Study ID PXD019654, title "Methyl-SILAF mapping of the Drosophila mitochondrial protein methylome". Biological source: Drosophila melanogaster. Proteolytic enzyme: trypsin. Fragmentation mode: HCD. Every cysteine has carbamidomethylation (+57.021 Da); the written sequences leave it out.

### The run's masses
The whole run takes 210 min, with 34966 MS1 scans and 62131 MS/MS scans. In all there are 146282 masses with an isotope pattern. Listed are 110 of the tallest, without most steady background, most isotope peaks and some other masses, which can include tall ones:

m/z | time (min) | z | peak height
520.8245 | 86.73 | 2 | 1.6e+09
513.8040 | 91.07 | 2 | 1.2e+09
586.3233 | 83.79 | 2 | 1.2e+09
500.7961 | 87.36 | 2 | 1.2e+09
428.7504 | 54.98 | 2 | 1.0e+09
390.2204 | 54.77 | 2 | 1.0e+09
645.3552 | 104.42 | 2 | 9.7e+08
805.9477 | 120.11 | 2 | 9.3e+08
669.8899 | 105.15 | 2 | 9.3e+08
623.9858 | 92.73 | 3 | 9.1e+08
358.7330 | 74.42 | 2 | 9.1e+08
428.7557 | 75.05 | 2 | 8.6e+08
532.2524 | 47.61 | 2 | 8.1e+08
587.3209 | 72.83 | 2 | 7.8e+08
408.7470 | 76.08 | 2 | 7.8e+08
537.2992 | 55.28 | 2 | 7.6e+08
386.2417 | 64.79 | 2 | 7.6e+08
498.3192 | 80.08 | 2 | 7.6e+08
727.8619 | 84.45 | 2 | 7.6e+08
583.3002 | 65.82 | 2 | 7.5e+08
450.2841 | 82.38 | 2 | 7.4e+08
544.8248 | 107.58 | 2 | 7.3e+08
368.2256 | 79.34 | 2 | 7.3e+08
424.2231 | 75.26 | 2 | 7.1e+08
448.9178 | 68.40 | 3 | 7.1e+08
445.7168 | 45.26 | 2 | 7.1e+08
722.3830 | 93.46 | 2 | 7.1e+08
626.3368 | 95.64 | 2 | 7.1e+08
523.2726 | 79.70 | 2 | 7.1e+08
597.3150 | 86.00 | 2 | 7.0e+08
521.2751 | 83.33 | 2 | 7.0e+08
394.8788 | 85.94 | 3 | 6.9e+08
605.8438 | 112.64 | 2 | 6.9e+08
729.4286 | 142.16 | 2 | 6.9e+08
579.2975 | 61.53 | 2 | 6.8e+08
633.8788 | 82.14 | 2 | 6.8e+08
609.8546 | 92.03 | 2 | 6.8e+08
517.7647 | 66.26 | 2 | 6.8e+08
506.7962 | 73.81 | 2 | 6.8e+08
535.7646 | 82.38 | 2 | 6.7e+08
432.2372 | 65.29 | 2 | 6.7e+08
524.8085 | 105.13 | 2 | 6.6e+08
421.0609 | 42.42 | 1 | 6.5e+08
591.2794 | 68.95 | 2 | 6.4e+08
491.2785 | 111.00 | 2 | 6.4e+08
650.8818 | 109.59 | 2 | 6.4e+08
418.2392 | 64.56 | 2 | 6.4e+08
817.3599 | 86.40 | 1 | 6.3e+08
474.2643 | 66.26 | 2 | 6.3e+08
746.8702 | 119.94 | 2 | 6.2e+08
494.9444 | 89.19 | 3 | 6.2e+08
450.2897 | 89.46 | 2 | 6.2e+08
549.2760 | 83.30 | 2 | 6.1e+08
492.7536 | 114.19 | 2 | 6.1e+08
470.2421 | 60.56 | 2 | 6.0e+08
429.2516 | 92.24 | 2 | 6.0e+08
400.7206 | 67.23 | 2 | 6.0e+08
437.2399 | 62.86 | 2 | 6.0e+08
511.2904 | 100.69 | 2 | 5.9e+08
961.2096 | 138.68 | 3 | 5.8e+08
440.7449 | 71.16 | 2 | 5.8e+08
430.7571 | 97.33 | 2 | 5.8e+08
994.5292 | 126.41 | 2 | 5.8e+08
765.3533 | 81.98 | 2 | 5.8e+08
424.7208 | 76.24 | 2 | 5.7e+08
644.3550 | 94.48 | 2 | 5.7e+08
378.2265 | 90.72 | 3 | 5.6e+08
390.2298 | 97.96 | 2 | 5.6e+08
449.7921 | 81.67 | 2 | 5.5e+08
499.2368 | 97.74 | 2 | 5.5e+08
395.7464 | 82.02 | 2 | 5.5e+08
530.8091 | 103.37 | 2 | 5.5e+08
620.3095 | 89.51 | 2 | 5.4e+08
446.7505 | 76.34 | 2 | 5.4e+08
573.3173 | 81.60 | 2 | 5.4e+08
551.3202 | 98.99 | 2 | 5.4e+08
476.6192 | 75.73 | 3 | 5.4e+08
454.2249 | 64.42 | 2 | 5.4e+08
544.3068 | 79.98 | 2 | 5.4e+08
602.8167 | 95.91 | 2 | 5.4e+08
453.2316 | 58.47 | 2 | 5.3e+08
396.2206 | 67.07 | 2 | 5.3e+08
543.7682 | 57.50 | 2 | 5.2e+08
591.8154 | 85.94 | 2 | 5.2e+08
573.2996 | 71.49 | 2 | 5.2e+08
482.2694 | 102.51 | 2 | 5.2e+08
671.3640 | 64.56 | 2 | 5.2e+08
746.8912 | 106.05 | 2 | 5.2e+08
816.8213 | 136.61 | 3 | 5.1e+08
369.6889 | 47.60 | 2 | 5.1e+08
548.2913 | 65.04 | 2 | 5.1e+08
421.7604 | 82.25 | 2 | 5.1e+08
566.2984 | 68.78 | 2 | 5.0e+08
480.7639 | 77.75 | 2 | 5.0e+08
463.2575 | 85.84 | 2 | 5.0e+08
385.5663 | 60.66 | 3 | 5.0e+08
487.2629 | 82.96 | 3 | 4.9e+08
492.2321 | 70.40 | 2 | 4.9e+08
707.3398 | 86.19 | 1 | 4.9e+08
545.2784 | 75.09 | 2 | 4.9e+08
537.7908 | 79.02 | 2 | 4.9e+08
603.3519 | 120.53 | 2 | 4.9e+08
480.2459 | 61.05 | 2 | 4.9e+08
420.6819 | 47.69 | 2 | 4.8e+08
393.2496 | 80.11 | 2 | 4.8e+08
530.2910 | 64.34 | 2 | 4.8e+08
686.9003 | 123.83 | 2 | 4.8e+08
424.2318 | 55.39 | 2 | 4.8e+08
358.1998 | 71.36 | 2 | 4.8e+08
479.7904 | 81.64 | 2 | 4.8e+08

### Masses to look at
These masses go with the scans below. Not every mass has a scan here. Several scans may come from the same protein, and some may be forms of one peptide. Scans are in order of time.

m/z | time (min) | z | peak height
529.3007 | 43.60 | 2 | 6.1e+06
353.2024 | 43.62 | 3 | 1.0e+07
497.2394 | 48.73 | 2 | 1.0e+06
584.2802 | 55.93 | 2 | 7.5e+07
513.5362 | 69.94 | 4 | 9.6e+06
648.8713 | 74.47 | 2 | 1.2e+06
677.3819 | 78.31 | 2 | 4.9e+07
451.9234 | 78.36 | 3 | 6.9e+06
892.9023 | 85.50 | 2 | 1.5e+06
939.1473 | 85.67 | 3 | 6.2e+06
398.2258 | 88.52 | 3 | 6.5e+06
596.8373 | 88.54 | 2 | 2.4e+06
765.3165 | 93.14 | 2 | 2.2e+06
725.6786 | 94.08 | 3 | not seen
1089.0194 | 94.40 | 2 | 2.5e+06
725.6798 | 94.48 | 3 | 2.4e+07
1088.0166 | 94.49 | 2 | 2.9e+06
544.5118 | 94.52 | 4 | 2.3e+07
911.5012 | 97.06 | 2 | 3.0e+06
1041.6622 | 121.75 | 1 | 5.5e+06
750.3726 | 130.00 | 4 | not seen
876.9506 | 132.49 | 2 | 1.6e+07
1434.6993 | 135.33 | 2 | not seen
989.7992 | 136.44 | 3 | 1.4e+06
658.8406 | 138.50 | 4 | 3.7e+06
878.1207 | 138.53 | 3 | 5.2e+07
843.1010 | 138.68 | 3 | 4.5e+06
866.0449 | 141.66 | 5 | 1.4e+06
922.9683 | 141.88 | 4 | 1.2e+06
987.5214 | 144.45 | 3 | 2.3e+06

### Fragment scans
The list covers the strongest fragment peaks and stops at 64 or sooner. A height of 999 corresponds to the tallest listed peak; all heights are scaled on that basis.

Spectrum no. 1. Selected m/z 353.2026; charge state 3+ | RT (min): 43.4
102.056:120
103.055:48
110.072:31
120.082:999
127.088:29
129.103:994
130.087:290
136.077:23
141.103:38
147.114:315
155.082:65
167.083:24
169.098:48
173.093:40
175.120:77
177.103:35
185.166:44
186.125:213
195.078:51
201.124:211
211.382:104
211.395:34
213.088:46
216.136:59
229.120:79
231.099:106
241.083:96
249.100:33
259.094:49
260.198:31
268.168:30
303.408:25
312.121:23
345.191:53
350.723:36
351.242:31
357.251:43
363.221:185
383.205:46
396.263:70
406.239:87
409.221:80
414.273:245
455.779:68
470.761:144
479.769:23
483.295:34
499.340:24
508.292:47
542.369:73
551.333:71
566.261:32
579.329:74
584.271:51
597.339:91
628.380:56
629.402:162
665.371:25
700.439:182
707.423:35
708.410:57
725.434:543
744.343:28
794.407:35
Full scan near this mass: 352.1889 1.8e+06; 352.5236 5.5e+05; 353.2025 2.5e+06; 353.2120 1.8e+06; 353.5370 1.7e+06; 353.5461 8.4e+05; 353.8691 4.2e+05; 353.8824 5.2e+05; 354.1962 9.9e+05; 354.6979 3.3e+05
Ions assigned: [(147.114, "y1 +K"), (260.198, "y2 +L"), (357.251, "y3 +P"), (414.273, "y4 +G"), (542.369, "y5 +K"), (629.402, "y6 +S"), (700.439, "y7 +A"), (350.723, "y7++"), (479.769, "y9++ +EE"), (229.120, "b2 +VE"), (129.103, "y1-H2O"), (130.087, "y1-NH3"), (396.263, "y4-H2O"), (406.239, "y8-H2O++"), (470.761, "y9-H2O++"), (201.124, "a2"), (268.168, "int. GPL"), (102.056, "imm E")]
Best hit: VEEASKGPLK
Chance of being right: 99%

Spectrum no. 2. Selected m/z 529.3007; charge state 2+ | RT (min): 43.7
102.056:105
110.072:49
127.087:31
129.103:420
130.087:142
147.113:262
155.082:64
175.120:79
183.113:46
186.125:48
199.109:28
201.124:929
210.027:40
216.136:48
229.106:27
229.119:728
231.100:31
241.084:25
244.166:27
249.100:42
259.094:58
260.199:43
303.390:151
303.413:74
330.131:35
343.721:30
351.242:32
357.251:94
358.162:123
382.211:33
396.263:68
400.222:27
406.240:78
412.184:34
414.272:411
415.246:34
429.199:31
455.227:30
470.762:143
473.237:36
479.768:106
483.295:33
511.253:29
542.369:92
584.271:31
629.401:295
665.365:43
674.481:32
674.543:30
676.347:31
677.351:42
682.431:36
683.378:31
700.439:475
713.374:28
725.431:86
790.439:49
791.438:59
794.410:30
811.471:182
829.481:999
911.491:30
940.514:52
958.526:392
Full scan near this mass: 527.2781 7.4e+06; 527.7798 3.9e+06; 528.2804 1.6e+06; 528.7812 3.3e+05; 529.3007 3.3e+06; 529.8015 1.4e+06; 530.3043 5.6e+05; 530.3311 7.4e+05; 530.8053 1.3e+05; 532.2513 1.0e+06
The same neutral mass as scan 1, at another charge and at about the same time. The peaks in common include that scan's y1, y2, y3, y4, y5, y6, y7 and y9++.
Ions assigned: [(147.113, "y1 +K"), (260.199, "y2 +L"), (357.251, "y3 +P"), (414.272, "y4 +G"), (542.369, "y5 +K"), (629.401, "y6 +S"), (700.439, "y7 +A"), (829.481, "y8 +E"), (415.246, "y8++"), (958.526, "y9 +E"), (479.768, "y9++"), (229.119, "b2 +VE"), (358.162, "b3 +E"), (429.199, "b4 +A"), (911.491, "b9"), (129.103, "y1-H2O"), (130.087, "y1-NH3"), (396.263, "y4-H2O"), (682.431, "y7-H2O"), (811.471, "y8-H2O"), (406.240, "y8-H2O++"), (940.514, "y9-H2O"), (470.762, "y9-H2O++"), (201.124, "a2"), (127.087, "int. GP-CO"), (155.082, "int. GP"), (186.125, "int. KG"), (216.136, "int. SK"), (231.100, "int. EE-CO"), (241.084, "int. EE-H2O"), (259.094, "int. EE"), (330.131, "int. EEA"), (102.056, "imm E")]
Best hit: VEEASKGPLK
Chance of being right: 99%

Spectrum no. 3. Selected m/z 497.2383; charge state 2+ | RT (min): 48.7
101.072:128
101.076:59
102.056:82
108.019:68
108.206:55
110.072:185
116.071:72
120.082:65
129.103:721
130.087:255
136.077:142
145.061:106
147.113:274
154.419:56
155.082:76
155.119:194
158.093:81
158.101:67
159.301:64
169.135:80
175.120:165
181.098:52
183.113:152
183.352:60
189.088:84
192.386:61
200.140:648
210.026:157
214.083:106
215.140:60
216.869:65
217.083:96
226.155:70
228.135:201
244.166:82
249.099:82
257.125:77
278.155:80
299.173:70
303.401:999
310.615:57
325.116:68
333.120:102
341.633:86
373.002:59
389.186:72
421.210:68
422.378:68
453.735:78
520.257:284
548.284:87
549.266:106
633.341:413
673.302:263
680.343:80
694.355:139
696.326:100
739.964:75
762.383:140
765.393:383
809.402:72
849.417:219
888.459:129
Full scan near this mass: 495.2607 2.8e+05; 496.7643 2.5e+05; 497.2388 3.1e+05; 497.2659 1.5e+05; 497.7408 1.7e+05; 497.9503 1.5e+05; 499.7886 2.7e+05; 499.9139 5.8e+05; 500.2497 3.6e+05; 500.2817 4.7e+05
Ions assigned: [(147.113, "y1 +K"), (278.155, "y2 +M"), (520.257, "y4 +NQ"), (633.341, "y5 +I"), (762.383, "y6 +E"), (849.417, "y7 +S"), (145.061, "b2 +GS"), (129.103, "y1-H2O"), (130.087, "y1-NH3"), (389.186, "y3-NH3"), (214.083, "b3-H2O"), (101.072, "imm Q"), (102.056, "imm E")]
Best hit: GSSEINQMK
Chance of being right: 99%

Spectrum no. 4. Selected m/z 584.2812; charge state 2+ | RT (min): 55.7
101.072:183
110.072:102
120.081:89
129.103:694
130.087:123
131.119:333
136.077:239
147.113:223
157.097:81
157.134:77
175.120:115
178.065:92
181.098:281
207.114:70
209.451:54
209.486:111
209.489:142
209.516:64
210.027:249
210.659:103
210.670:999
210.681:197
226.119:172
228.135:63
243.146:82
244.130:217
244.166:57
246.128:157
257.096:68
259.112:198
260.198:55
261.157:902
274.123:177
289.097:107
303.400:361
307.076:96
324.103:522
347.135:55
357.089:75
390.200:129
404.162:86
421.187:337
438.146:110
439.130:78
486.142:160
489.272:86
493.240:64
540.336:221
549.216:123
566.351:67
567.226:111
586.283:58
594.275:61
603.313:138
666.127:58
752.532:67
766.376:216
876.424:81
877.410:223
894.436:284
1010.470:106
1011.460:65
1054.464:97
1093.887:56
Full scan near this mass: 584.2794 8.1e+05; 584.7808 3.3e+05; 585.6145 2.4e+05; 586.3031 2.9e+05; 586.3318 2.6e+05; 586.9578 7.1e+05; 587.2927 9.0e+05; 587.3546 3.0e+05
Ions assigned: [(147.113, "y1 +K"), (390.200, "y3 +NE"), (489.272, "y4 +V"), (603.313, "y5 +N"), (766.376, "y6 +Y"), (894.436, "y7 +Q"), (1054.464, "y8 +C"), (274.123, "b2 +LC"), (129.103, "y1-H2O"), (130.087, "y1-NH3"), (586.283, "y5-NH3"), (876.424, "y7-H2O"), (877.410, "y7-NH3"), (246.128, "a2"), (101.072, "imm Q"), (136.077, "imm Y")]
Best hit: LCQYNVNEK
Chance of being right: 70%
Other candidates: LCQYNVENK (confidence 25%)

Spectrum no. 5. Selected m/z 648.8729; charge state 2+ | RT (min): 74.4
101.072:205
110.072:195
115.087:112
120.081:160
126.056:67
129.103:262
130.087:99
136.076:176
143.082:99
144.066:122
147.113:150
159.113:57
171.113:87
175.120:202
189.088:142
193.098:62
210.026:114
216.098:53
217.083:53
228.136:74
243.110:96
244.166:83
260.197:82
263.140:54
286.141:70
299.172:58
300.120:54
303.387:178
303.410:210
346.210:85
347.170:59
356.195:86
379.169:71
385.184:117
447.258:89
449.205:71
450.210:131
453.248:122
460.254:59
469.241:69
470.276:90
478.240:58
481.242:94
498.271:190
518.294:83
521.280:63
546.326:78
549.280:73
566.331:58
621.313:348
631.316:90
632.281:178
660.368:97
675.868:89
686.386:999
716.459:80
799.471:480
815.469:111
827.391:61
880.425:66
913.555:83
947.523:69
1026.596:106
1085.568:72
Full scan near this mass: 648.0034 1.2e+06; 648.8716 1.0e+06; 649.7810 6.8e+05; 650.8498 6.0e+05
Ions assigned: [(147.113, "y1 +K"), (346.210, "y4 +GAA"), (447.258, "y5 +T"), (518.294, "y6 +A"), (686.386, "y8 +PA"), (799.471, "y9 +I"), (1026.596, "y11 +NI"), (143.082, "b2 +AA"), (385.184, "b4 +QN"), (498.271, "b5 +I"), (129.103, "y1-H2O"), (130.087, "y1-NH3"), (481.242, "b5-NH3"), (115.087, "a2"), (470.276, "a5"), (356.195, "int. QNI"), (469.241, "int. PAATGA"), (101.072, "imm Q")]
Best hit: AAQNIIPAATGAAK
Chance of being right: 99%

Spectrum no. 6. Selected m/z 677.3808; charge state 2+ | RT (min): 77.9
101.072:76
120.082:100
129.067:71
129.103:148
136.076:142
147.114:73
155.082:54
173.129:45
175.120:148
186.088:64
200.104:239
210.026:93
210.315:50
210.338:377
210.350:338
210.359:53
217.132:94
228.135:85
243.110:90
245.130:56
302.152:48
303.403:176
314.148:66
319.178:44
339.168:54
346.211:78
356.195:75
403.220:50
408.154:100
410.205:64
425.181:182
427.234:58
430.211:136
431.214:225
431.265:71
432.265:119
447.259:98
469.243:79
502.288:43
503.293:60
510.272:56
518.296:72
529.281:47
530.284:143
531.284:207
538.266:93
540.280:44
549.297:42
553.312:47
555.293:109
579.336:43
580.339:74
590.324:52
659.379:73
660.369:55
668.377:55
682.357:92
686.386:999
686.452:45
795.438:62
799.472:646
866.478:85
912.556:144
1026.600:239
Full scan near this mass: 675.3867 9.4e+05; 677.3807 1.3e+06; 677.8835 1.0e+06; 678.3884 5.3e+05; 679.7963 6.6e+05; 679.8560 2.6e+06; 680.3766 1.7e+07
Relative to scan 5, the neutral mass is about 57.02 Da heavier. Recurring here: scan 5's y1, y4, y5, y6, y8, y9 and y11. Shifted by that mass: scan 5's b2 to 200.104 (b3 here), b5 to 555.293 (b6 here).
Ions assigned: [(147.114, "y1 +K"), (346.211, "y4 +GAA"), (447.259, "y5 +T"), (518.296, "y6 +A"), (686.386, "y8 +PA"), (799.472, "y9 +I"), (912.556, "y10 +I"), (1026.600, "y11 +N"), (129.067, "b2 +GA"), (200.104, "b3 +A"), (555.293, "b6 +QNI"), (668.377, "b7 +I"), (129.103, "y1-H2O"), (425.181, "b5-NH3"), (538.266, "b6-NH3"), (101.072, "a2"), (228.135, "int. NI"), (243.110, "int. QN"), (314.148, "int. AQN"), (356.195, "int. QNI"), (427.234, "int. AQNI"), (469.243, "int. PAATGA")]
Best hit: GAAQNIIPAATGAAK
Chance of being right: 99%

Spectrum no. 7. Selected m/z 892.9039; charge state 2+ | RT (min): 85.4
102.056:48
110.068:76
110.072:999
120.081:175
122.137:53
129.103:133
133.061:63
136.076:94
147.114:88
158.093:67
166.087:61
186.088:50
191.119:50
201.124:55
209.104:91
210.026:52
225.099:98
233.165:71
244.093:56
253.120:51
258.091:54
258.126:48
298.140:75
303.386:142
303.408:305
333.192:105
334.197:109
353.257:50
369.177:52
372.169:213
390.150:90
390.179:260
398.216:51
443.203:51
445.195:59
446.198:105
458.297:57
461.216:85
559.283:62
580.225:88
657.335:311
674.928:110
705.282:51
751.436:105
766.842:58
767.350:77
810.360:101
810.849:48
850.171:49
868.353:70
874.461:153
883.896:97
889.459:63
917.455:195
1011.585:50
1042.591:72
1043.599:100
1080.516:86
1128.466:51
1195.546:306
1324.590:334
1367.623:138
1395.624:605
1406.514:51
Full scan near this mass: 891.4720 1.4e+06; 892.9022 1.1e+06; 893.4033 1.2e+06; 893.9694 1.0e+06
Ions assigned: [(166.087, "y1 +F"), (253.120, "y2 +S"), (390.179, "y3 +H"), (461.216, "y4 +A"), (705.282, "y6 +DE"), (868.353, "y7 +Y"), (1128.466, "y9 +PY"), (657.335, "b6"), (917.455, "b8 +PY"), (1080.516, "b9 +Y"), (1195.546, "b10 +D"), (1324.590, "b11 +E"), (1395.624, "b12 +A"), (766.842, "b13++ +H"), (810.360, "b14++ +S"), (372.169, "y3-H2O"), (443.203, "y4-H2O"), (889.459, "a8"), (1367.623, "a12"), (883.896, "prec-H2O++"), (209.104, "int. AH"), (225.099, "int. HS"), (102.056, "imm E"), (110.072, "imm H"), (120.081, "imm F"), (136.076, "imm Y"), (767.350, "b13++ isotope")]
Best hit: VRDATNPYYDEAHSF
Chance of being right: 99%

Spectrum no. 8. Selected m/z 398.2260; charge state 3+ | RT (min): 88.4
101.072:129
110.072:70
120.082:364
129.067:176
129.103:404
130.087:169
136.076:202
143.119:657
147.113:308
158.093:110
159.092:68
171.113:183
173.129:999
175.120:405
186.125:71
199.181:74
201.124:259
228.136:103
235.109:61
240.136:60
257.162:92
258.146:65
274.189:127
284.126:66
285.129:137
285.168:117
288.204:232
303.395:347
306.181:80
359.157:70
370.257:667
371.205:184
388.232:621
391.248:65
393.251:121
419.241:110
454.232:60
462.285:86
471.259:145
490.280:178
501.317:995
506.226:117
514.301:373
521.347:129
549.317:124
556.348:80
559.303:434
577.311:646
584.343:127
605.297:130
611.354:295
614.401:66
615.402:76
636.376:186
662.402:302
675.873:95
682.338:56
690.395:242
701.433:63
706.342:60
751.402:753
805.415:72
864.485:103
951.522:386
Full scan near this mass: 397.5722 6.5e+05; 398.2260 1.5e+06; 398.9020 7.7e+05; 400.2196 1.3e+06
Ions assigned: [(147.113, "y1 +K"), (393.251, "y3 +FV"), (521.347, "y4 +K"), (636.376, "y5 +D"), (751.402, "y6 +N[Deamidated]"), (864.485, "y7 +L"), (951.522, "y8 +S"), (129.067, "b2 +AG"), (129.103, "y1-H2O"), (130.087, "y1-NH3"), (101.072, "a2"), (120.082, "imm F")]
Best hit: AGISLN[Deamidated]DKFVK
Chance of being right: 99%

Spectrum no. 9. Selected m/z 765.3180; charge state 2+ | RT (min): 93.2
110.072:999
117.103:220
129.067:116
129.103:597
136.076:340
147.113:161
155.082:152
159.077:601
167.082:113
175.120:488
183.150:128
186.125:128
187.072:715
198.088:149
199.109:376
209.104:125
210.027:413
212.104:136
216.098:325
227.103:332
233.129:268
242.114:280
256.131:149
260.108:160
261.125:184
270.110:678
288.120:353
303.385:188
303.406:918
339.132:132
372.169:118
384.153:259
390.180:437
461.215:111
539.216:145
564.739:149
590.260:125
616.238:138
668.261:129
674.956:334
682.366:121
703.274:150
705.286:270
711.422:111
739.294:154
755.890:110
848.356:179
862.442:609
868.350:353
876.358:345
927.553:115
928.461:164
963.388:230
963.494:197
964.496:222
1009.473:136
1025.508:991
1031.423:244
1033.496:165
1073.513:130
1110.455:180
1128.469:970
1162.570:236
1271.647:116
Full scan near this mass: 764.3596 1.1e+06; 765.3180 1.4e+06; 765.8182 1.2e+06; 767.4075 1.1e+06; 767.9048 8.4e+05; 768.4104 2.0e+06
Against scan 7, this peptide measures about 255.17 Da lighter. Shared peaks include that scan's y3, y4, y6, y7 and y9.
Ions assigned: [(390.180, "y3 +HSF"), (461.215, "y4 +A"), (590.260, "y5 +E"), (705.286, "y6 +D"), (868.350, "y7 +Y"), (1031.423, "y8 +Y"), (1128.469, "y9 +P"), (564.739, "y9++"), (187.072, "b2 +DA"), (288.120, "b3 +T"), (372.169, "y3-H2O"), (1110.455, "y9-H2O"), (270.110, "b3-H2O"), (384.153, "b4-H2O"), (159.077, "a2"), (539.216, "int. PYYD"), (668.261, "int. PYYDE"), (739.294, "int. PYYDEA"), (110.072, "imm H"), (136.076, "imm Y")]
Best hit: DATNPYYDEAHSF
Chance of being right: 99%

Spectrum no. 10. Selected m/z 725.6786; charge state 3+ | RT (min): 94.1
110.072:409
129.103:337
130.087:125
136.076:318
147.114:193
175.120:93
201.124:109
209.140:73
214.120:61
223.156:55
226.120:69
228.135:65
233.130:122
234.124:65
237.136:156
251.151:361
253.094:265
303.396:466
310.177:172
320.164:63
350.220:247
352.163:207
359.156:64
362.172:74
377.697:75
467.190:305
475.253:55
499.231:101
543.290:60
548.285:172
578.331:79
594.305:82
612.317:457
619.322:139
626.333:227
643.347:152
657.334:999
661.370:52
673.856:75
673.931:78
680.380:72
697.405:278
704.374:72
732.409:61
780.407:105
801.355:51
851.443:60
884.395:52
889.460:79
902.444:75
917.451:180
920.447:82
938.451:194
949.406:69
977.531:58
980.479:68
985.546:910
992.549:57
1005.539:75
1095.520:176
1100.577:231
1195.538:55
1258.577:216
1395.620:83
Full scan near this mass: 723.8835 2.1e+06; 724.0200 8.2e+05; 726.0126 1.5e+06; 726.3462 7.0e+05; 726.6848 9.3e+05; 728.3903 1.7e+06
Compared with scan 7, the neutral mass is about 390.22 Da heavier. The peaks in common include that scan's b6, b8, b10 and b12. Shifted by that mass: that scan's y2 to 643.347 (y5 here), y3 to 780.407 (y6 here), y4 to 851.443 (y7 here), y6 to 1095.520 (y9 here), y7 to 1258.577 (y10 here).
Ions assigned: [(147.114, "y1 +K"), (310.177, "y2 +Y"), (643.347, "y5 +SFV"), (780.407, "y6 +H"), (851.443, "y7 +A"), (980.479, "y8 +E"), (1095.520, "y9 +D"), (1258.577, "y10 +Y"), (543.290, "b5"), (657.334, "b6 +N"), (377.697, "b7++ +P"), (917.451, "b8 +Y"), (1195.538, "b10 +YD"), (1395.620, "b12 +EA"), (129.103, "y1-H2O"), (130.087, "y1-NH3"), (320.164, "b6-H2O++"), (801.355, "b14-H2O++"), (889.460, "a8"), (110.072, "imm H"), (136.076, "imm Y")]
Best hit: VRDATNPYYDEAHSFVYK
Chance of being right: 99%

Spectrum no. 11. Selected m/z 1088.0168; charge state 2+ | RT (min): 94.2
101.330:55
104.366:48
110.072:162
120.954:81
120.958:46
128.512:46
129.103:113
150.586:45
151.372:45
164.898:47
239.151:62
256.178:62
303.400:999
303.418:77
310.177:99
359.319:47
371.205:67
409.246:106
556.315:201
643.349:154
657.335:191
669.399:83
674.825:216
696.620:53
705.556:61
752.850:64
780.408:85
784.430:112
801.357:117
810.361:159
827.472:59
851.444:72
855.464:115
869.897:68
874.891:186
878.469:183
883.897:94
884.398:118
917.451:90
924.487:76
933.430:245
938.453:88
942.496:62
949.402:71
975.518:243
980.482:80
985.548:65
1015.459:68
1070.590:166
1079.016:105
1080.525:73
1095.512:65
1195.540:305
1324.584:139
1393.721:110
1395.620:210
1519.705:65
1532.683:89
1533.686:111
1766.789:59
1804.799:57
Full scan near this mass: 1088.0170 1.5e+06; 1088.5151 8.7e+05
The same neutral mass as scan 10, in a different charge state and at about the same time. Shared peaks include that scan's b10, b12, y2, y5, y6, y7, y8 and y9.
Ions assigned: [(310.177, "y2 +YK"), (409.246, "y3 +V"), (556.315, "y4 +F"), (643.349, "y5 +S"), (780.408, "y6 +H"), (851.444, "y7 +A"), (980.482, "y8 +E"), (1095.512, "y9 +D"), (256.178, "b2 +VR"), (371.205, "b3 +D"), (657.335, "b6 +ATN"), (917.451, "b8 +PY"), (1080.525, "b9 +Y"), (1195.540, "b10 +D"), (1324.584, "b11 +E"), (1395.620, "b12 +A"), (1532.683, "b13 +H"), (810.361, "b14++ +S"), (1766.789, "b15 +F"), (883.897, "b15++"), (933.430, "b16++ +V"), (129.103, "y1-H2O"), (239.151, "b2-NH3"), (801.357, "b14-H2O++"), (874.891, "b15-H2O++"), (1079.016, "prec-H2O++"), (110.072, "imm H"), (884.398, "b15++ isotope"), (1533.686, "b13 isotope")]
Best hit: VRDATNPYYDEAHSFVYK
Chance of being right: 99%

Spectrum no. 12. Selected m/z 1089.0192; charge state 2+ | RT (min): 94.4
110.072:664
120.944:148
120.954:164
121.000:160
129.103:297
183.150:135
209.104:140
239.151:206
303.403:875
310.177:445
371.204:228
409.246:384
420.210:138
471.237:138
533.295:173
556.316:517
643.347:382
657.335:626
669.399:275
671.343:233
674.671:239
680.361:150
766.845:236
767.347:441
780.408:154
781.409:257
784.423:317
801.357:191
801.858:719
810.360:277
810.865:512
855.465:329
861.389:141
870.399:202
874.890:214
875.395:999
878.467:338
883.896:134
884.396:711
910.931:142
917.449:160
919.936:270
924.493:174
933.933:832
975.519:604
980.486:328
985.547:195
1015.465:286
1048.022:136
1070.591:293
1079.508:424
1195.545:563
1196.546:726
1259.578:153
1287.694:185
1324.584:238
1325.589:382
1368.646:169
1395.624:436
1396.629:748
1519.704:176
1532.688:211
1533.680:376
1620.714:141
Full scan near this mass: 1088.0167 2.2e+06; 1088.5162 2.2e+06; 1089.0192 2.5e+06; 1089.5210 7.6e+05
Ions assigned: [(310.177, "y2 +YK"), (409.246, "y3 +V"), (556.316, "y4 +F"), (643.347, "y5 +S"), (780.408, "y6 +H"), (980.486, "y8 +EA"), (371.204, "b3 +VRD"), (657.335, "b6 +ATN"), (917.449, "b8 +PY"), (1195.545, "b10 +YD"), (1324.584, "b11 +E"), (1395.624, "b12 +A"), (1532.688, "b13 +H"), (766.845, "b13++"), (810.360, "b14++ +S"), (883.896, "b15++ +F"), (129.103, "y1-H2O"), (239.151, "b2-NH3"), (801.357, "b14-H2O++"), (874.890, "b15-H2O++"), (1079.508, "prec-NH3++"), (209.104, "int. AH"), (471.237, "int. HSFV"), (110.072, "imm H"), (767.347, "b13++ isotope"), (781.409, "y6 isotope"), (801.858, "b14-H2O++ isotope"), (810.865, "b14++ isotope"), (875.395, "b15-H2O++ isotope"), (884.396, "b15++ isotope"), (1196.546, "b10 isotope"), (1325.589, "b11 isotope"), (1396.629, "b12 isotope"), (1533.680, "b13 isotope")]
Best hit: VRDATNPYYDEAHSFVYK picked at isotope +2
Chance of being right: 99%

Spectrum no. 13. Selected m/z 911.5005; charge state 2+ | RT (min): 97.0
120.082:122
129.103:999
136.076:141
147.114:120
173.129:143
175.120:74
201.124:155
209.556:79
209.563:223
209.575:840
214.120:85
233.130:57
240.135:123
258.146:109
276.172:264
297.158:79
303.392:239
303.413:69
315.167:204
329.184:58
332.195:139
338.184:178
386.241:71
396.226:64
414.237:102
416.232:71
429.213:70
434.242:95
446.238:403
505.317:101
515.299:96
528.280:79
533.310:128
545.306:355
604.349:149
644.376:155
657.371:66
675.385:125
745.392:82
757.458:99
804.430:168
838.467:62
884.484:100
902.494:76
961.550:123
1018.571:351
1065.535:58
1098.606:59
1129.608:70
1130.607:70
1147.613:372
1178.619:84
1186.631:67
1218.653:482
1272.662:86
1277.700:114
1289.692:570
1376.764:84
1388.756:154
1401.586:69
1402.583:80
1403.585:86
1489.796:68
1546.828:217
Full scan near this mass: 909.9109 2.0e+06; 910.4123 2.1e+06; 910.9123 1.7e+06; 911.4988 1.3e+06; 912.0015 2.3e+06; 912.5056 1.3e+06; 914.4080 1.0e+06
Ions assigned: [(147.114, "y1 +K"), (332.195, "y3 +GQ"), (446.238, "y4 +N"), (545.306, "y5 +V"), (644.376, "y6 +V"), (757.458, "y7 +L"), (961.550, "y9 +GF"), (1018.571, "y10 +G"), (1147.613, "y11 +E"), (1218.653, "y12 +A"), (1289.692, "y13 +A"), (1388.756, "y14 +V"), (1489.796, "y15 +T"), (1546.828, "y16 +G"), (276.172, "b2 +FK"), (434.242, "b4 +GT"), (533.310, "b5 +V"), (604.349, "b6 +A"), (675.385, "b7 +A"), (804.430, "b8 +E"), (1065.535, "b11 +GGF"), (1178.619, "b12 +L"), (1277.700, "b13 +V"), (1376.764, "b14 +V"), (129.103, "y1-H2O"), (258.146, "y2-NH3"), (315.167, "y3-NH3"), (429.213, "y4-NH3"), (528.280, "y5-NH3"), (1129.608, "y11-H2O"), (1272.662, "y13-NH3"), (416.232, "b4-H2O"), (515.299, "b5-H2O"), (657.371, "b7-H2O"), (505.317, "a5"), (902.494, "prec-H2O++"), (173.129, "int. TV-CO"), (201.124, "int. TV"), (214.120, "int. VN"), (329.184, "int. GTVA"), (386.241, "int. KGTV"), (120.082, "imm F"), (1130.607, "y11-H2O isotope")]
Best hit: FKGTVAAEGGFLVVNGQK
Chance of being right: 99%

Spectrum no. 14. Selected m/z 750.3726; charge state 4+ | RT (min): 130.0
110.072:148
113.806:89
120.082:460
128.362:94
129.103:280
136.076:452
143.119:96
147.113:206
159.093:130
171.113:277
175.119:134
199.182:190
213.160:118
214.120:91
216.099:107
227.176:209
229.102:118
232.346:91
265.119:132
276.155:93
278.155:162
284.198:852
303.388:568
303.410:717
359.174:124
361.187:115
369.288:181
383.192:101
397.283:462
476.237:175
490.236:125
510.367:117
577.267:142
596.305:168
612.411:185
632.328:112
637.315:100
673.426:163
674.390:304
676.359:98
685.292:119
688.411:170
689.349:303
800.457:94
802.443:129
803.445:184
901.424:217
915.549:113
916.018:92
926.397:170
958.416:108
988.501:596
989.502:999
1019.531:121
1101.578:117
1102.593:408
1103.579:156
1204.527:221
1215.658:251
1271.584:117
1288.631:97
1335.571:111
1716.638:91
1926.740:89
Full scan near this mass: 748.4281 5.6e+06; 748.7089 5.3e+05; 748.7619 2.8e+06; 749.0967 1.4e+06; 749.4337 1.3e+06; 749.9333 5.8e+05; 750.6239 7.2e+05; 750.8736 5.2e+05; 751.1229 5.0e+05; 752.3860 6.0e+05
Ions assigned: [(147.113, "y1 +K"), (278.155, "y2 +M"), (490.236, "y4 +PD"), (577.267, "y5 +S"), (926.397, "y8 +DAY"), (612.411, "b6"), (129.103, "y1-H2O"), (120.082, "imm F"), (136.076, "imm Y")]
Best hit: KVIISAPSADAPMFVCGVNLDAYSPDMK picked at isotope +2
Chance of being right: 40%
Other candidates: KVIISAPSADAPMFVCGVN[Deamidated]LDAYSPDMK picked at isotope +1 (confidence 20%)

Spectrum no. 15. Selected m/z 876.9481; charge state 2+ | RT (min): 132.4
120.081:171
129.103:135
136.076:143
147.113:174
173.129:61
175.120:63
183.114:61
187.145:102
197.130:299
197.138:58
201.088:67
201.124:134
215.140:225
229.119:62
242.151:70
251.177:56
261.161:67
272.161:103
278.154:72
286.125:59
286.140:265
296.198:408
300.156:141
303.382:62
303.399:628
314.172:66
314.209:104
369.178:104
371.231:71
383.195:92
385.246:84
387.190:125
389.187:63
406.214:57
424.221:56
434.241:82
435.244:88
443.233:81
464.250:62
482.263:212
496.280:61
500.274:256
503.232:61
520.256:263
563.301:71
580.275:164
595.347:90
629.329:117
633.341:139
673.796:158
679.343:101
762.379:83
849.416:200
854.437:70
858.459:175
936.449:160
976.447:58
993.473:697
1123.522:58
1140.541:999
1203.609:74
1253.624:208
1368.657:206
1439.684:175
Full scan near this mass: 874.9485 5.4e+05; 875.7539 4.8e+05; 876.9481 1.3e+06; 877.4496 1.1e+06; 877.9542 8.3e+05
Relative to scan 3, this peptide measures about 759.42 Da heavier. Shared peaks include that scan's y1, y2, y4, y5, y6 and y7.
Ions assigned: [(147.113, "y1 +K"), (278.154, "y2 +M"), (406.214, "y3 +Q"), (520.256, "y4 +N"), (633.341, "y5 +I"), (762.379, "y6 +E"), (849.416, "y7 +S"), (936.449, "y8 +S"), (993.473, "y9 +G"), (1140.541, "y10 +F"), (1253.624, "y11 +I"), (1368.657, "y12 +D"), (1439.684, "y13 +A"), (215.140, "b2 +LT"), (314.209, "b3 +V"), (385.246, "b4 +A"), (500.274, "b5 +D"), (129.103, "y1-H2O"), (389.187, "y3-NH3"), (503.232, "y4-NH3"), (976.447, "y9-NH3"), (1123.522, "y10-NH3"), (197.130, "b2-H2O"), (296.198, "b3-H2O"), (482.263, "b5-H2O"), (595.347, "b6-H2O"), (187.145, "a2"), (173.129, "int. TV-CO"), (183.114, "int. TV-H2O"), (201.124, "int. TV"), (229.119, "int. DI"), (261.161, "int. IF"), (272.161, "int. TVA"), (286.140, "int. VAD"), (300.156, "int. ADI"), (387.190, "int. TVAD"), (120.081, "imm F")]
Best hit: LTVADIFGSSEINQMK
Chance of being right: 99%

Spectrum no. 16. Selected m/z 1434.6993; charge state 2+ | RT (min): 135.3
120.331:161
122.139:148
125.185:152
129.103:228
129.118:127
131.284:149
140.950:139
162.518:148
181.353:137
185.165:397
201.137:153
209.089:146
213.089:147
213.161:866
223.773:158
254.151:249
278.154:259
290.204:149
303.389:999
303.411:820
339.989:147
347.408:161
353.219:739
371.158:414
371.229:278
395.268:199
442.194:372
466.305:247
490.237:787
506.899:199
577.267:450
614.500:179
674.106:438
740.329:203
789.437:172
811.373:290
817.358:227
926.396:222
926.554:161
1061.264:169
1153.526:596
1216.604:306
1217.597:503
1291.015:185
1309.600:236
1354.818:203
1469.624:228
Ions assigned: [(278.154, "y2 +MK"), (490.237, "y4 +PD"), (577.267, "y5 +S"), (740.329, "y6 +Y"), (811.373, "y7 +A"), (926.396, "y8 +D"), (1153.526, "y10 +NL"), (1309.600, "y12 +GV"), (1469.624, "y13 +C"), (213.161, "b2 +VI"), (129.103, "y1-H2O"), (395.268, "b4-H2O"), (466.305, "b5-H2O"), (185.165, "a2"), (371.158, "int. PSAD"), (442.194, "int. PSADA")]
Best hit: VIISAPSADAPMFVCGVNLDAYSPDMK
Chance of being right: 90%

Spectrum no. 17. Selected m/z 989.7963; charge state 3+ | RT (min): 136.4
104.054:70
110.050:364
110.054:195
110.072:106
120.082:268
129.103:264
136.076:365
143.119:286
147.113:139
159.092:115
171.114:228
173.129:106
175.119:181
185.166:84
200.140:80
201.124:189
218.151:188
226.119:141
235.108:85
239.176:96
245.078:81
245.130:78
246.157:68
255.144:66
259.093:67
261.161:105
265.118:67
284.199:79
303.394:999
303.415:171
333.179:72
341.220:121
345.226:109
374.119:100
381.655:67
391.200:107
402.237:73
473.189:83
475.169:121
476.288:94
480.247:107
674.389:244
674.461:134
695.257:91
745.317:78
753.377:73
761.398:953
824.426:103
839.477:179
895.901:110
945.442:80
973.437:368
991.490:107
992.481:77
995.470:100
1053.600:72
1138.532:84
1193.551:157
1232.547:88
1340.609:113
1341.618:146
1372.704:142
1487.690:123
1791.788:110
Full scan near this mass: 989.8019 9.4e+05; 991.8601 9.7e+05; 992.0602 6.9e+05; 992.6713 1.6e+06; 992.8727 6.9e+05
Ions assigned: [(147.113, "y1 +K"), (218.151, "y2 +A"), (333.179, "y3 +D"), (480.247, "y4 +F"), (753.377, "y7 +SSV"), (991.490, "y9 +TH"), (1193.551, "y11 +SD"), (1340.609, "y12 +F"), (1487.690, "y13 +F"), (895.901, "y16++ +STD"), (945.442, "y17++ +V"), (171.114, "b2 +GI"), (284.199, "b3 +L"), (341.220, "b4 +G"), (129.103, "y1-H2O"), (200.140, "y2-H2O"), (201.124, "y2-NH3"), (143.119, "a2"), (374.119, "int. DEE"), (473.189, "int. DEEV"), (475.169, "int. TDEE"), (110.072, "imm H"), (120.082, "imm F"), (136.076, "imm Y"), (1341.618, "y12 isotope")]
Best hit: GILGYTDEEVVSTDFFSDTHSSVFDAK picked at isotope +1
Chance of being right: 99%

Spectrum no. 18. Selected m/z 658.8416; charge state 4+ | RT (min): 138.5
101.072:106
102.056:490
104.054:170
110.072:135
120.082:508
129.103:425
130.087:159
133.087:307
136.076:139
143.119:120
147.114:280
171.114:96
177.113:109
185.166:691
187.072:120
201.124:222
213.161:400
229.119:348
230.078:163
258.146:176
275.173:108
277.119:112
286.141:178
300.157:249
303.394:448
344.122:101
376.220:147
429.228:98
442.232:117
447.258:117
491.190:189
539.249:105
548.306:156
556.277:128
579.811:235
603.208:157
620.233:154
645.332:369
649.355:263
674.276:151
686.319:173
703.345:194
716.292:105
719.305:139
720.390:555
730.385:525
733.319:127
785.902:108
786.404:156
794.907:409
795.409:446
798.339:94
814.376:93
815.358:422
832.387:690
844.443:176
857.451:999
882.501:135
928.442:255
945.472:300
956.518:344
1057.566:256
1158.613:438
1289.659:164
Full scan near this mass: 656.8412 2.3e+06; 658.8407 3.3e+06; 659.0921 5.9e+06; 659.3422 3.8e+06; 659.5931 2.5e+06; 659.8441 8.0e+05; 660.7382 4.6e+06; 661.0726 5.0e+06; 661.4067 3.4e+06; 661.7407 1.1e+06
Ions assigned: [(147.114, "y1 +K"), (275.173, "y2 +Q"), (376.220, "y3 +T"), (447.258, "y4 +A"), (548.306, "y5 +T"), (649.355, "y6 +T"), (720.390, "y7 +A"), (857.451, "y8 +H"), (429.228, "y8++"), (956.518, "y9 +V"), (1057.566, "y10 +T"), (1158.613, "y11 +T"), (579.811, "y11++"), (1289.659, "y12 +M"), (645.332, "y12++"), (730.385, "y14++ +GL"), (794.907, "y15++ +E"), (844.443, "y16++ +V"), (213.161, "b2 +VI"), (442.232, "b4 +ND"), (556.277, "b5 +N"), (703.345, "b6 +F"), (832.387, "b7 +E"), (945.472, "b8 +I"), (129.103, "y1-H2O"), (130.087, "y1-NH3"), (258.146, "y2-NH3"), (785.902, "y15-H2O++"), (539.249, "b5-NH3"), (686.319, "b6-NH3"), (814.376, "b7-H2O"), (815.358, "b7-NH3"), (928.442, "b8-NH3"), (185.166, "a2"), (143.119, "int. GL-CO"), (171.114, "int. GL"), (187.072, "int. EG"), (201.124, "int. TV"), (229.119, "int. VE"), (230.078, "int. ND"), (277.119, "int. FE"), (286.141, "int. VEG"), (300.157, "int. EGL"), (344.122, "int. NDN"), (491.190, "int. NDNF"), (101.072, "imm Q"), (102.056, "imm E"), (104.054, "imm M"), (110.072, "imm H"), (120.082, "imm F"), (786.404, "y15-H2O++ isotope"), (795.409, "y15++ isotope")]
Best hit: VINDNFEIVEGLMTTVHATTATQK
Chance of being right: 99%

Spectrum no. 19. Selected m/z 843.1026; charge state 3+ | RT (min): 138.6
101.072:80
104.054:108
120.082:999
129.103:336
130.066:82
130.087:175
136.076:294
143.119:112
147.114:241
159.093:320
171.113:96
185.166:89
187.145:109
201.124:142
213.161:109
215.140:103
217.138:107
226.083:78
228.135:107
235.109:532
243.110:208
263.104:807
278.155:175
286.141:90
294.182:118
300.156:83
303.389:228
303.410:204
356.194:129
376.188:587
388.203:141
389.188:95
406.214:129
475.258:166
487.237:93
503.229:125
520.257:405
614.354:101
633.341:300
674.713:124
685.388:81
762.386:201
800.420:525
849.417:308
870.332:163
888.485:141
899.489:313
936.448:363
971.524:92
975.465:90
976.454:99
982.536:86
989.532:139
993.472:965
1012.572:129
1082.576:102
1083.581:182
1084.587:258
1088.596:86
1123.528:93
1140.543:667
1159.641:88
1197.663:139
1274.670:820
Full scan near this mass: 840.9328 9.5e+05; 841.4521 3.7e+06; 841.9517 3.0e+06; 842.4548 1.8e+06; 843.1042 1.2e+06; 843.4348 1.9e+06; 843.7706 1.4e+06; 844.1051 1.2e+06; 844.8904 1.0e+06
Against scan 15, the neutral mass is about 774.40 Da heavier. Shared peaks include that scan's y3, y4, y5, y6, y7, y8, y9 and y10. Shifted by that mass: that scan's b2 to 989.532 (b9 here), b3 to 1088.596 (b10 here), b4 to 1159.641 (b11 here), b5 to 1274.670 (b12 here).
Ions assigned: [(147.114, "y1 +K"), (278.155, "y2 +M"), (406.214, "y3 +Q"), (520.257, "y4 +N"), (633.341, "y5 +I"), (762.386, "y6 +E"), (849.417, "y7 +S"), (936.448, "y8 +S"), (993.472, "y9 +G"), (1140.543, "y10 +F"), (263.104, "b2 +DF"), (376.188, "b3 +L"), (475.258, "b4 +V"), (388.203, "b7++ +GDK"), (888.485, "b8 +L"), (989.532, "b9 +T"), (1088.596, "b10 +V"), (1159.641, "b11 +A"), (1274.670, "b12 +D"), (129.103, "y1-H2O"), (130.087, "y1-NH3"), (389.188, "y3-NH3"), (503.229, "y4-NH3"), (975.465, "y9-H2O"), (976.454, "y9-NH3"), (971.524, "b9-H2O"), (235.109, "a2"), (143.119, "int. VA-CO"), (171.113, "int. VA"), (185.166, "int. LV-CO"), (187.145, "int. LT-CO"), (201.124, "int. TV"), (213.161, "int. LV"), (215.140, "int. LT"), (228.135, "int. IN"), (243.110, "int. NQ"), (286.141, "int. VAD"), (300.156, "int. ADI"), (356.194, "int. INQ"), (487.237, "int. INQM"), (101.072, "imm Q"), (104.054, "imm M"), (120.082, "imm F")]
Best hit: DFLVGDKLTVADIFGSSEINQMK
Chance of being right: 99%

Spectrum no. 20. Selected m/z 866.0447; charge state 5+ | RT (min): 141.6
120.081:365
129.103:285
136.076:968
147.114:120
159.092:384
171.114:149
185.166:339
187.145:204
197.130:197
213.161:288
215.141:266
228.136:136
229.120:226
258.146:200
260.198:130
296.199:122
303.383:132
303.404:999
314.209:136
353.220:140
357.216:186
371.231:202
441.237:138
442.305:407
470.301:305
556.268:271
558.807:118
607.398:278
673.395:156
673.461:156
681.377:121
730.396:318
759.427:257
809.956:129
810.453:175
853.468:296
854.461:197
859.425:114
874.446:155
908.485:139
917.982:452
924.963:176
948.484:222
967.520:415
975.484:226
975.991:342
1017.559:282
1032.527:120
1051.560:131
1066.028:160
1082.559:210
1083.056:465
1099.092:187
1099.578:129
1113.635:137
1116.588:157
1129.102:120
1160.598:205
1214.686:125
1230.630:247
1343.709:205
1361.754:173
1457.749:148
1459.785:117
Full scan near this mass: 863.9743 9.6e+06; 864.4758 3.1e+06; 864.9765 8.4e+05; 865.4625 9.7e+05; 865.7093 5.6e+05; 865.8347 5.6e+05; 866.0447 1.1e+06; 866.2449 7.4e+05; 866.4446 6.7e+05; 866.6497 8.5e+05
Ions assigned: [(147.114, "y1 +K"), (260.198, "y2 +L"), (1113.635, "y10"), (1214.686, "y11 +T"), (1361.754, "y12 +F"), (681.377, "y12++"), (759.427, "y14++ +GV"), (809.956, "y15++ +T"), (853.468, "y16++ +S"), (917.982, "y17++ +E"), (967.520, "y18++ +V"), (1032.527, "y29+++"), (215.141, "b2 +IT"), (314.209, "b3 +V"), (948.484, "b8"), (1116.588, "b10 +PA"), (1230.630, "b11 +N"), (1343.709, "b12 +I"), (1457.749, "b13 +N"), (129.103, "y1-H2O"), (197.130, "b2-H2O"), (296.199, "b3-H2O"), (187.145, "a2"), (228.136, "int. NI"), (229.120, "int. VE"), (258.146, "int. TGV"), (357.216, "int. IDK"), (120.081, "imm F"), (136.076, "imm Y"), (159.092, "imm W"), (810.453, "y15++ isotope")]
Best hit: ITVFSERDPANINWASAGAEYVVESTGVFTTIDKASTHLK picked at isotope +1
Chance of being right: 90%

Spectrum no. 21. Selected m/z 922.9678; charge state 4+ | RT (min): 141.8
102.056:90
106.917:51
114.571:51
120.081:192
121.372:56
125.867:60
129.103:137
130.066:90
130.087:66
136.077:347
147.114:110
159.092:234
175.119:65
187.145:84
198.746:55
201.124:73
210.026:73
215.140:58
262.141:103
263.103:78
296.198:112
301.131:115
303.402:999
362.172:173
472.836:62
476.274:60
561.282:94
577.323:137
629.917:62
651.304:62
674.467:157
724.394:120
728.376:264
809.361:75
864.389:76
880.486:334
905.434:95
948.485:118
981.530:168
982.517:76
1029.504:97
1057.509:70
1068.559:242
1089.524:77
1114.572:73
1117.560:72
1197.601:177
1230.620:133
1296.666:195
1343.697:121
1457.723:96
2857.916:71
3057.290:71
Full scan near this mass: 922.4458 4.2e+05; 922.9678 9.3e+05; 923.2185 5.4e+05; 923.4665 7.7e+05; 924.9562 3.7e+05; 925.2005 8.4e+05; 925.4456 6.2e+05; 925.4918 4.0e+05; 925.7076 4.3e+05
Ions assigned: [(147.114, "y1 +K"), (262.141, "y2 +D"), (476.274, "y4 +TI"), (577.323, "y5 +T"), (724.394, "y6 +F"), (880.486, "y8 +GV"), (981.530, "y9 +T"), (1068.559, "y10 +S"), (1197.601, "y11 +E"), (1296.666, "y12 +V"), (215.140, "b2 +IT"), (948.485, "b8"), (1230.620, "b11 +PAN"), (1343.697, "b12 +I"), (1457.723, "b13 +N"), (129.103, "y1-H2O"), (130.087, "y1-NH3"), (296.198, "b3-H2O"), (187.145, "a2"), (201.124, "int. TV"), (301.131, "int. NW"), (102.056, "imm E"), (120.081, "imm F"), (136.077, "imm Y"), (159.092, "imm W")]
Best hit: ITVFSERDPANINWASAGAEYVVESTGVFTTIDK picked at isotope +1
Chance of being right: 90%

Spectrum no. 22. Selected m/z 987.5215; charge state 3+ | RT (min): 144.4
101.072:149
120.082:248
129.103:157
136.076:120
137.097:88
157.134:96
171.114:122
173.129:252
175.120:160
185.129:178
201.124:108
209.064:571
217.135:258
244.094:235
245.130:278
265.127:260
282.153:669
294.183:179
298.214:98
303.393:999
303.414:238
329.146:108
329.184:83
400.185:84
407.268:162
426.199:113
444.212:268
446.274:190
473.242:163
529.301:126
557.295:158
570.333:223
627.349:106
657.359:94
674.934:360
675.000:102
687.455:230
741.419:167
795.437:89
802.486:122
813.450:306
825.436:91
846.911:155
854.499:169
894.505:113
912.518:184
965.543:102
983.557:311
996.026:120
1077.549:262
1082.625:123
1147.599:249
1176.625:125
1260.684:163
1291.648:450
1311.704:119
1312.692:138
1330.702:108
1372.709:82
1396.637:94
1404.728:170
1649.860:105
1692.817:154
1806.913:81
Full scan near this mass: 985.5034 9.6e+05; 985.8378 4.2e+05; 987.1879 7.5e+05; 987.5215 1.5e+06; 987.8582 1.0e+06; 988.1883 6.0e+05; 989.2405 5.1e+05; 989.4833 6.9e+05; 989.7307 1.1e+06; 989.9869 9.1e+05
Ions assigned: [(294.183, "y2 +FK"), (407.268, "y3 +L"), (570.333, "y4 +Y"), (1077.549, "y8"), (1176.625, "y9 +V"), (1291.648, "y10 +D"), (1404.728, "y11 +I"), (627.349, "b7"), (813.450, "b9 +SV"), (912.518, "b10 +V"), (983.557, "b11 +A"), (1082.625, "b12 +V"), (1311.704, "b14 +ND"), (129.103, "y1-H2O"), (795.437, "b9-H2O"), (894.505, "b10-H2O"), (965.543, "b11-H2O"), (329.146, "int. VND"), (400.185, "int. AVND"), (426.199, "int. VNDP"), (473.242, "int. DPFI"), (120.082, "imm F"), (136.076, "imm Y")]
Best hit: AAIDKGASVVAVNDPFIDVNYMVYLFK picked at isotope +1
Chance of being right: 98%

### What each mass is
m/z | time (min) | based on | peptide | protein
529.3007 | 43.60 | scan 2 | VEEASKGPLK | Gapdh1
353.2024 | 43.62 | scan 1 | VEEASKGPLK | Gapdh1
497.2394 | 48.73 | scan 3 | GSSEINQMK | GstT1
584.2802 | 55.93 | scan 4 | LCQYNVNEK (uncertain) | GstT1, if the peptide is right
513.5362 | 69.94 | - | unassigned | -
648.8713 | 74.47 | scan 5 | AAQNIIPAATGAAK | Gapdh1
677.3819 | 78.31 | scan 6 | GAAQNIIPAATGAAK | Gapdh1
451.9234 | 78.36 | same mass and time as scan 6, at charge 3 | GAAQNIIPAATGAAK | Gapdh1
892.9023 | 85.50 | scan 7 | VRDATNPYYDEAHSF | GstT1
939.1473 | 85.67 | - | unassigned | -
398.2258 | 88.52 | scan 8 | AGISLN[Deamidated]DKFVK | Gapdh1 (or a close relative)
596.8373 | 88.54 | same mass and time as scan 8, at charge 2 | AGISLN[Deamidated]DKFVK | Gapdh1 (or a close relative)
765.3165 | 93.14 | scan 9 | DATNPYYDEAHSF | GstT1
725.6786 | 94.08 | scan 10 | VRDATNPYYDEAHSFVYK | GstT1
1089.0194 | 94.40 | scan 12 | VRDATNPYYDEAHSFVYK picked at isotope +2 | GstT1
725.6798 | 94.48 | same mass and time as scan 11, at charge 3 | VRDATNPYYDEAHSFVYK | GstT1
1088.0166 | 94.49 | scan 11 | VRDATNPYYDEAHSFVYK | GstT1
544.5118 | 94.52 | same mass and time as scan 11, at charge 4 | VRDATNPYYDEAHSFVYK | GstT1
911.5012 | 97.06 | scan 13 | FKGTVAAEGGFLVVNGQK | Gapdh1 (or a close relative)
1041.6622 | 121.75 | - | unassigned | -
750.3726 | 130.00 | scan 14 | KVIISAPSADAPMFVCGVNLDAYSPDMK picked at isotope +2 (only a guess) | Gapdh1, if the peptide is right
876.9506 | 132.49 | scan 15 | LTVADIFGSSEINQMK | GstT1
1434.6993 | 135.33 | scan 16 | VIISAPSADAPMFVCGVNLDAYSPDMK | Gapdh1
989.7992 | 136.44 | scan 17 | GILGYTDEEVVSTDFFSDTHSSVFDAK picked at isotope +1 | Gapdh1
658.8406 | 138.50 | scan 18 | VINDNFEIVEGLMTTVHATTATQK | Gapdh1 (or a close relative)
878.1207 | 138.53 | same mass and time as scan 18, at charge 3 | VINDNFEIVEGLMTTVHATTATQK | Gapdh1 (or a close relative)
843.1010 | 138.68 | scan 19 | DFLVGDKLTVADIFGSSEINQMK | GstT1
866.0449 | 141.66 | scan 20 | ITVFSERDPANINWASAGAEYVVESTGVFTTIDKASTHLK picked at isotope +1 | Gapdh1
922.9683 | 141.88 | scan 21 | ITVFSERDPANINWASAGAEYVVESTGVFTTIDK picked at isotope +1 | Gapdh1
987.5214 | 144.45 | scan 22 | AAIDKGASVVAVNDPFIDVNYMVYLFK picked at isotope +1 | Gapdh1

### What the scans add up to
- Scans 1, 2, 5, 6, 8, 13, 16, 17, 18, 20, 21 and 22: 11 peptides of Glyceraldehyde-3-phosphate dehydrogenase 1 (Gapdh1, P07486). These scans cover residues 19-45, 53-110, 116-142, 160-183, 198-212 and 259-306 of its 332 residues. 3 of the peptides could also come from a close relative. Scan 14 may belong here too.
- Scans 3, 7, 9, 10, 11, 12, 15 and 19: 6 peptides of Glutathione S transferase T1 (GstT1, Q7K0B6). These scans cover residues 158-180 and 201-218 of its 228 residues. Scan 4 may belong here too.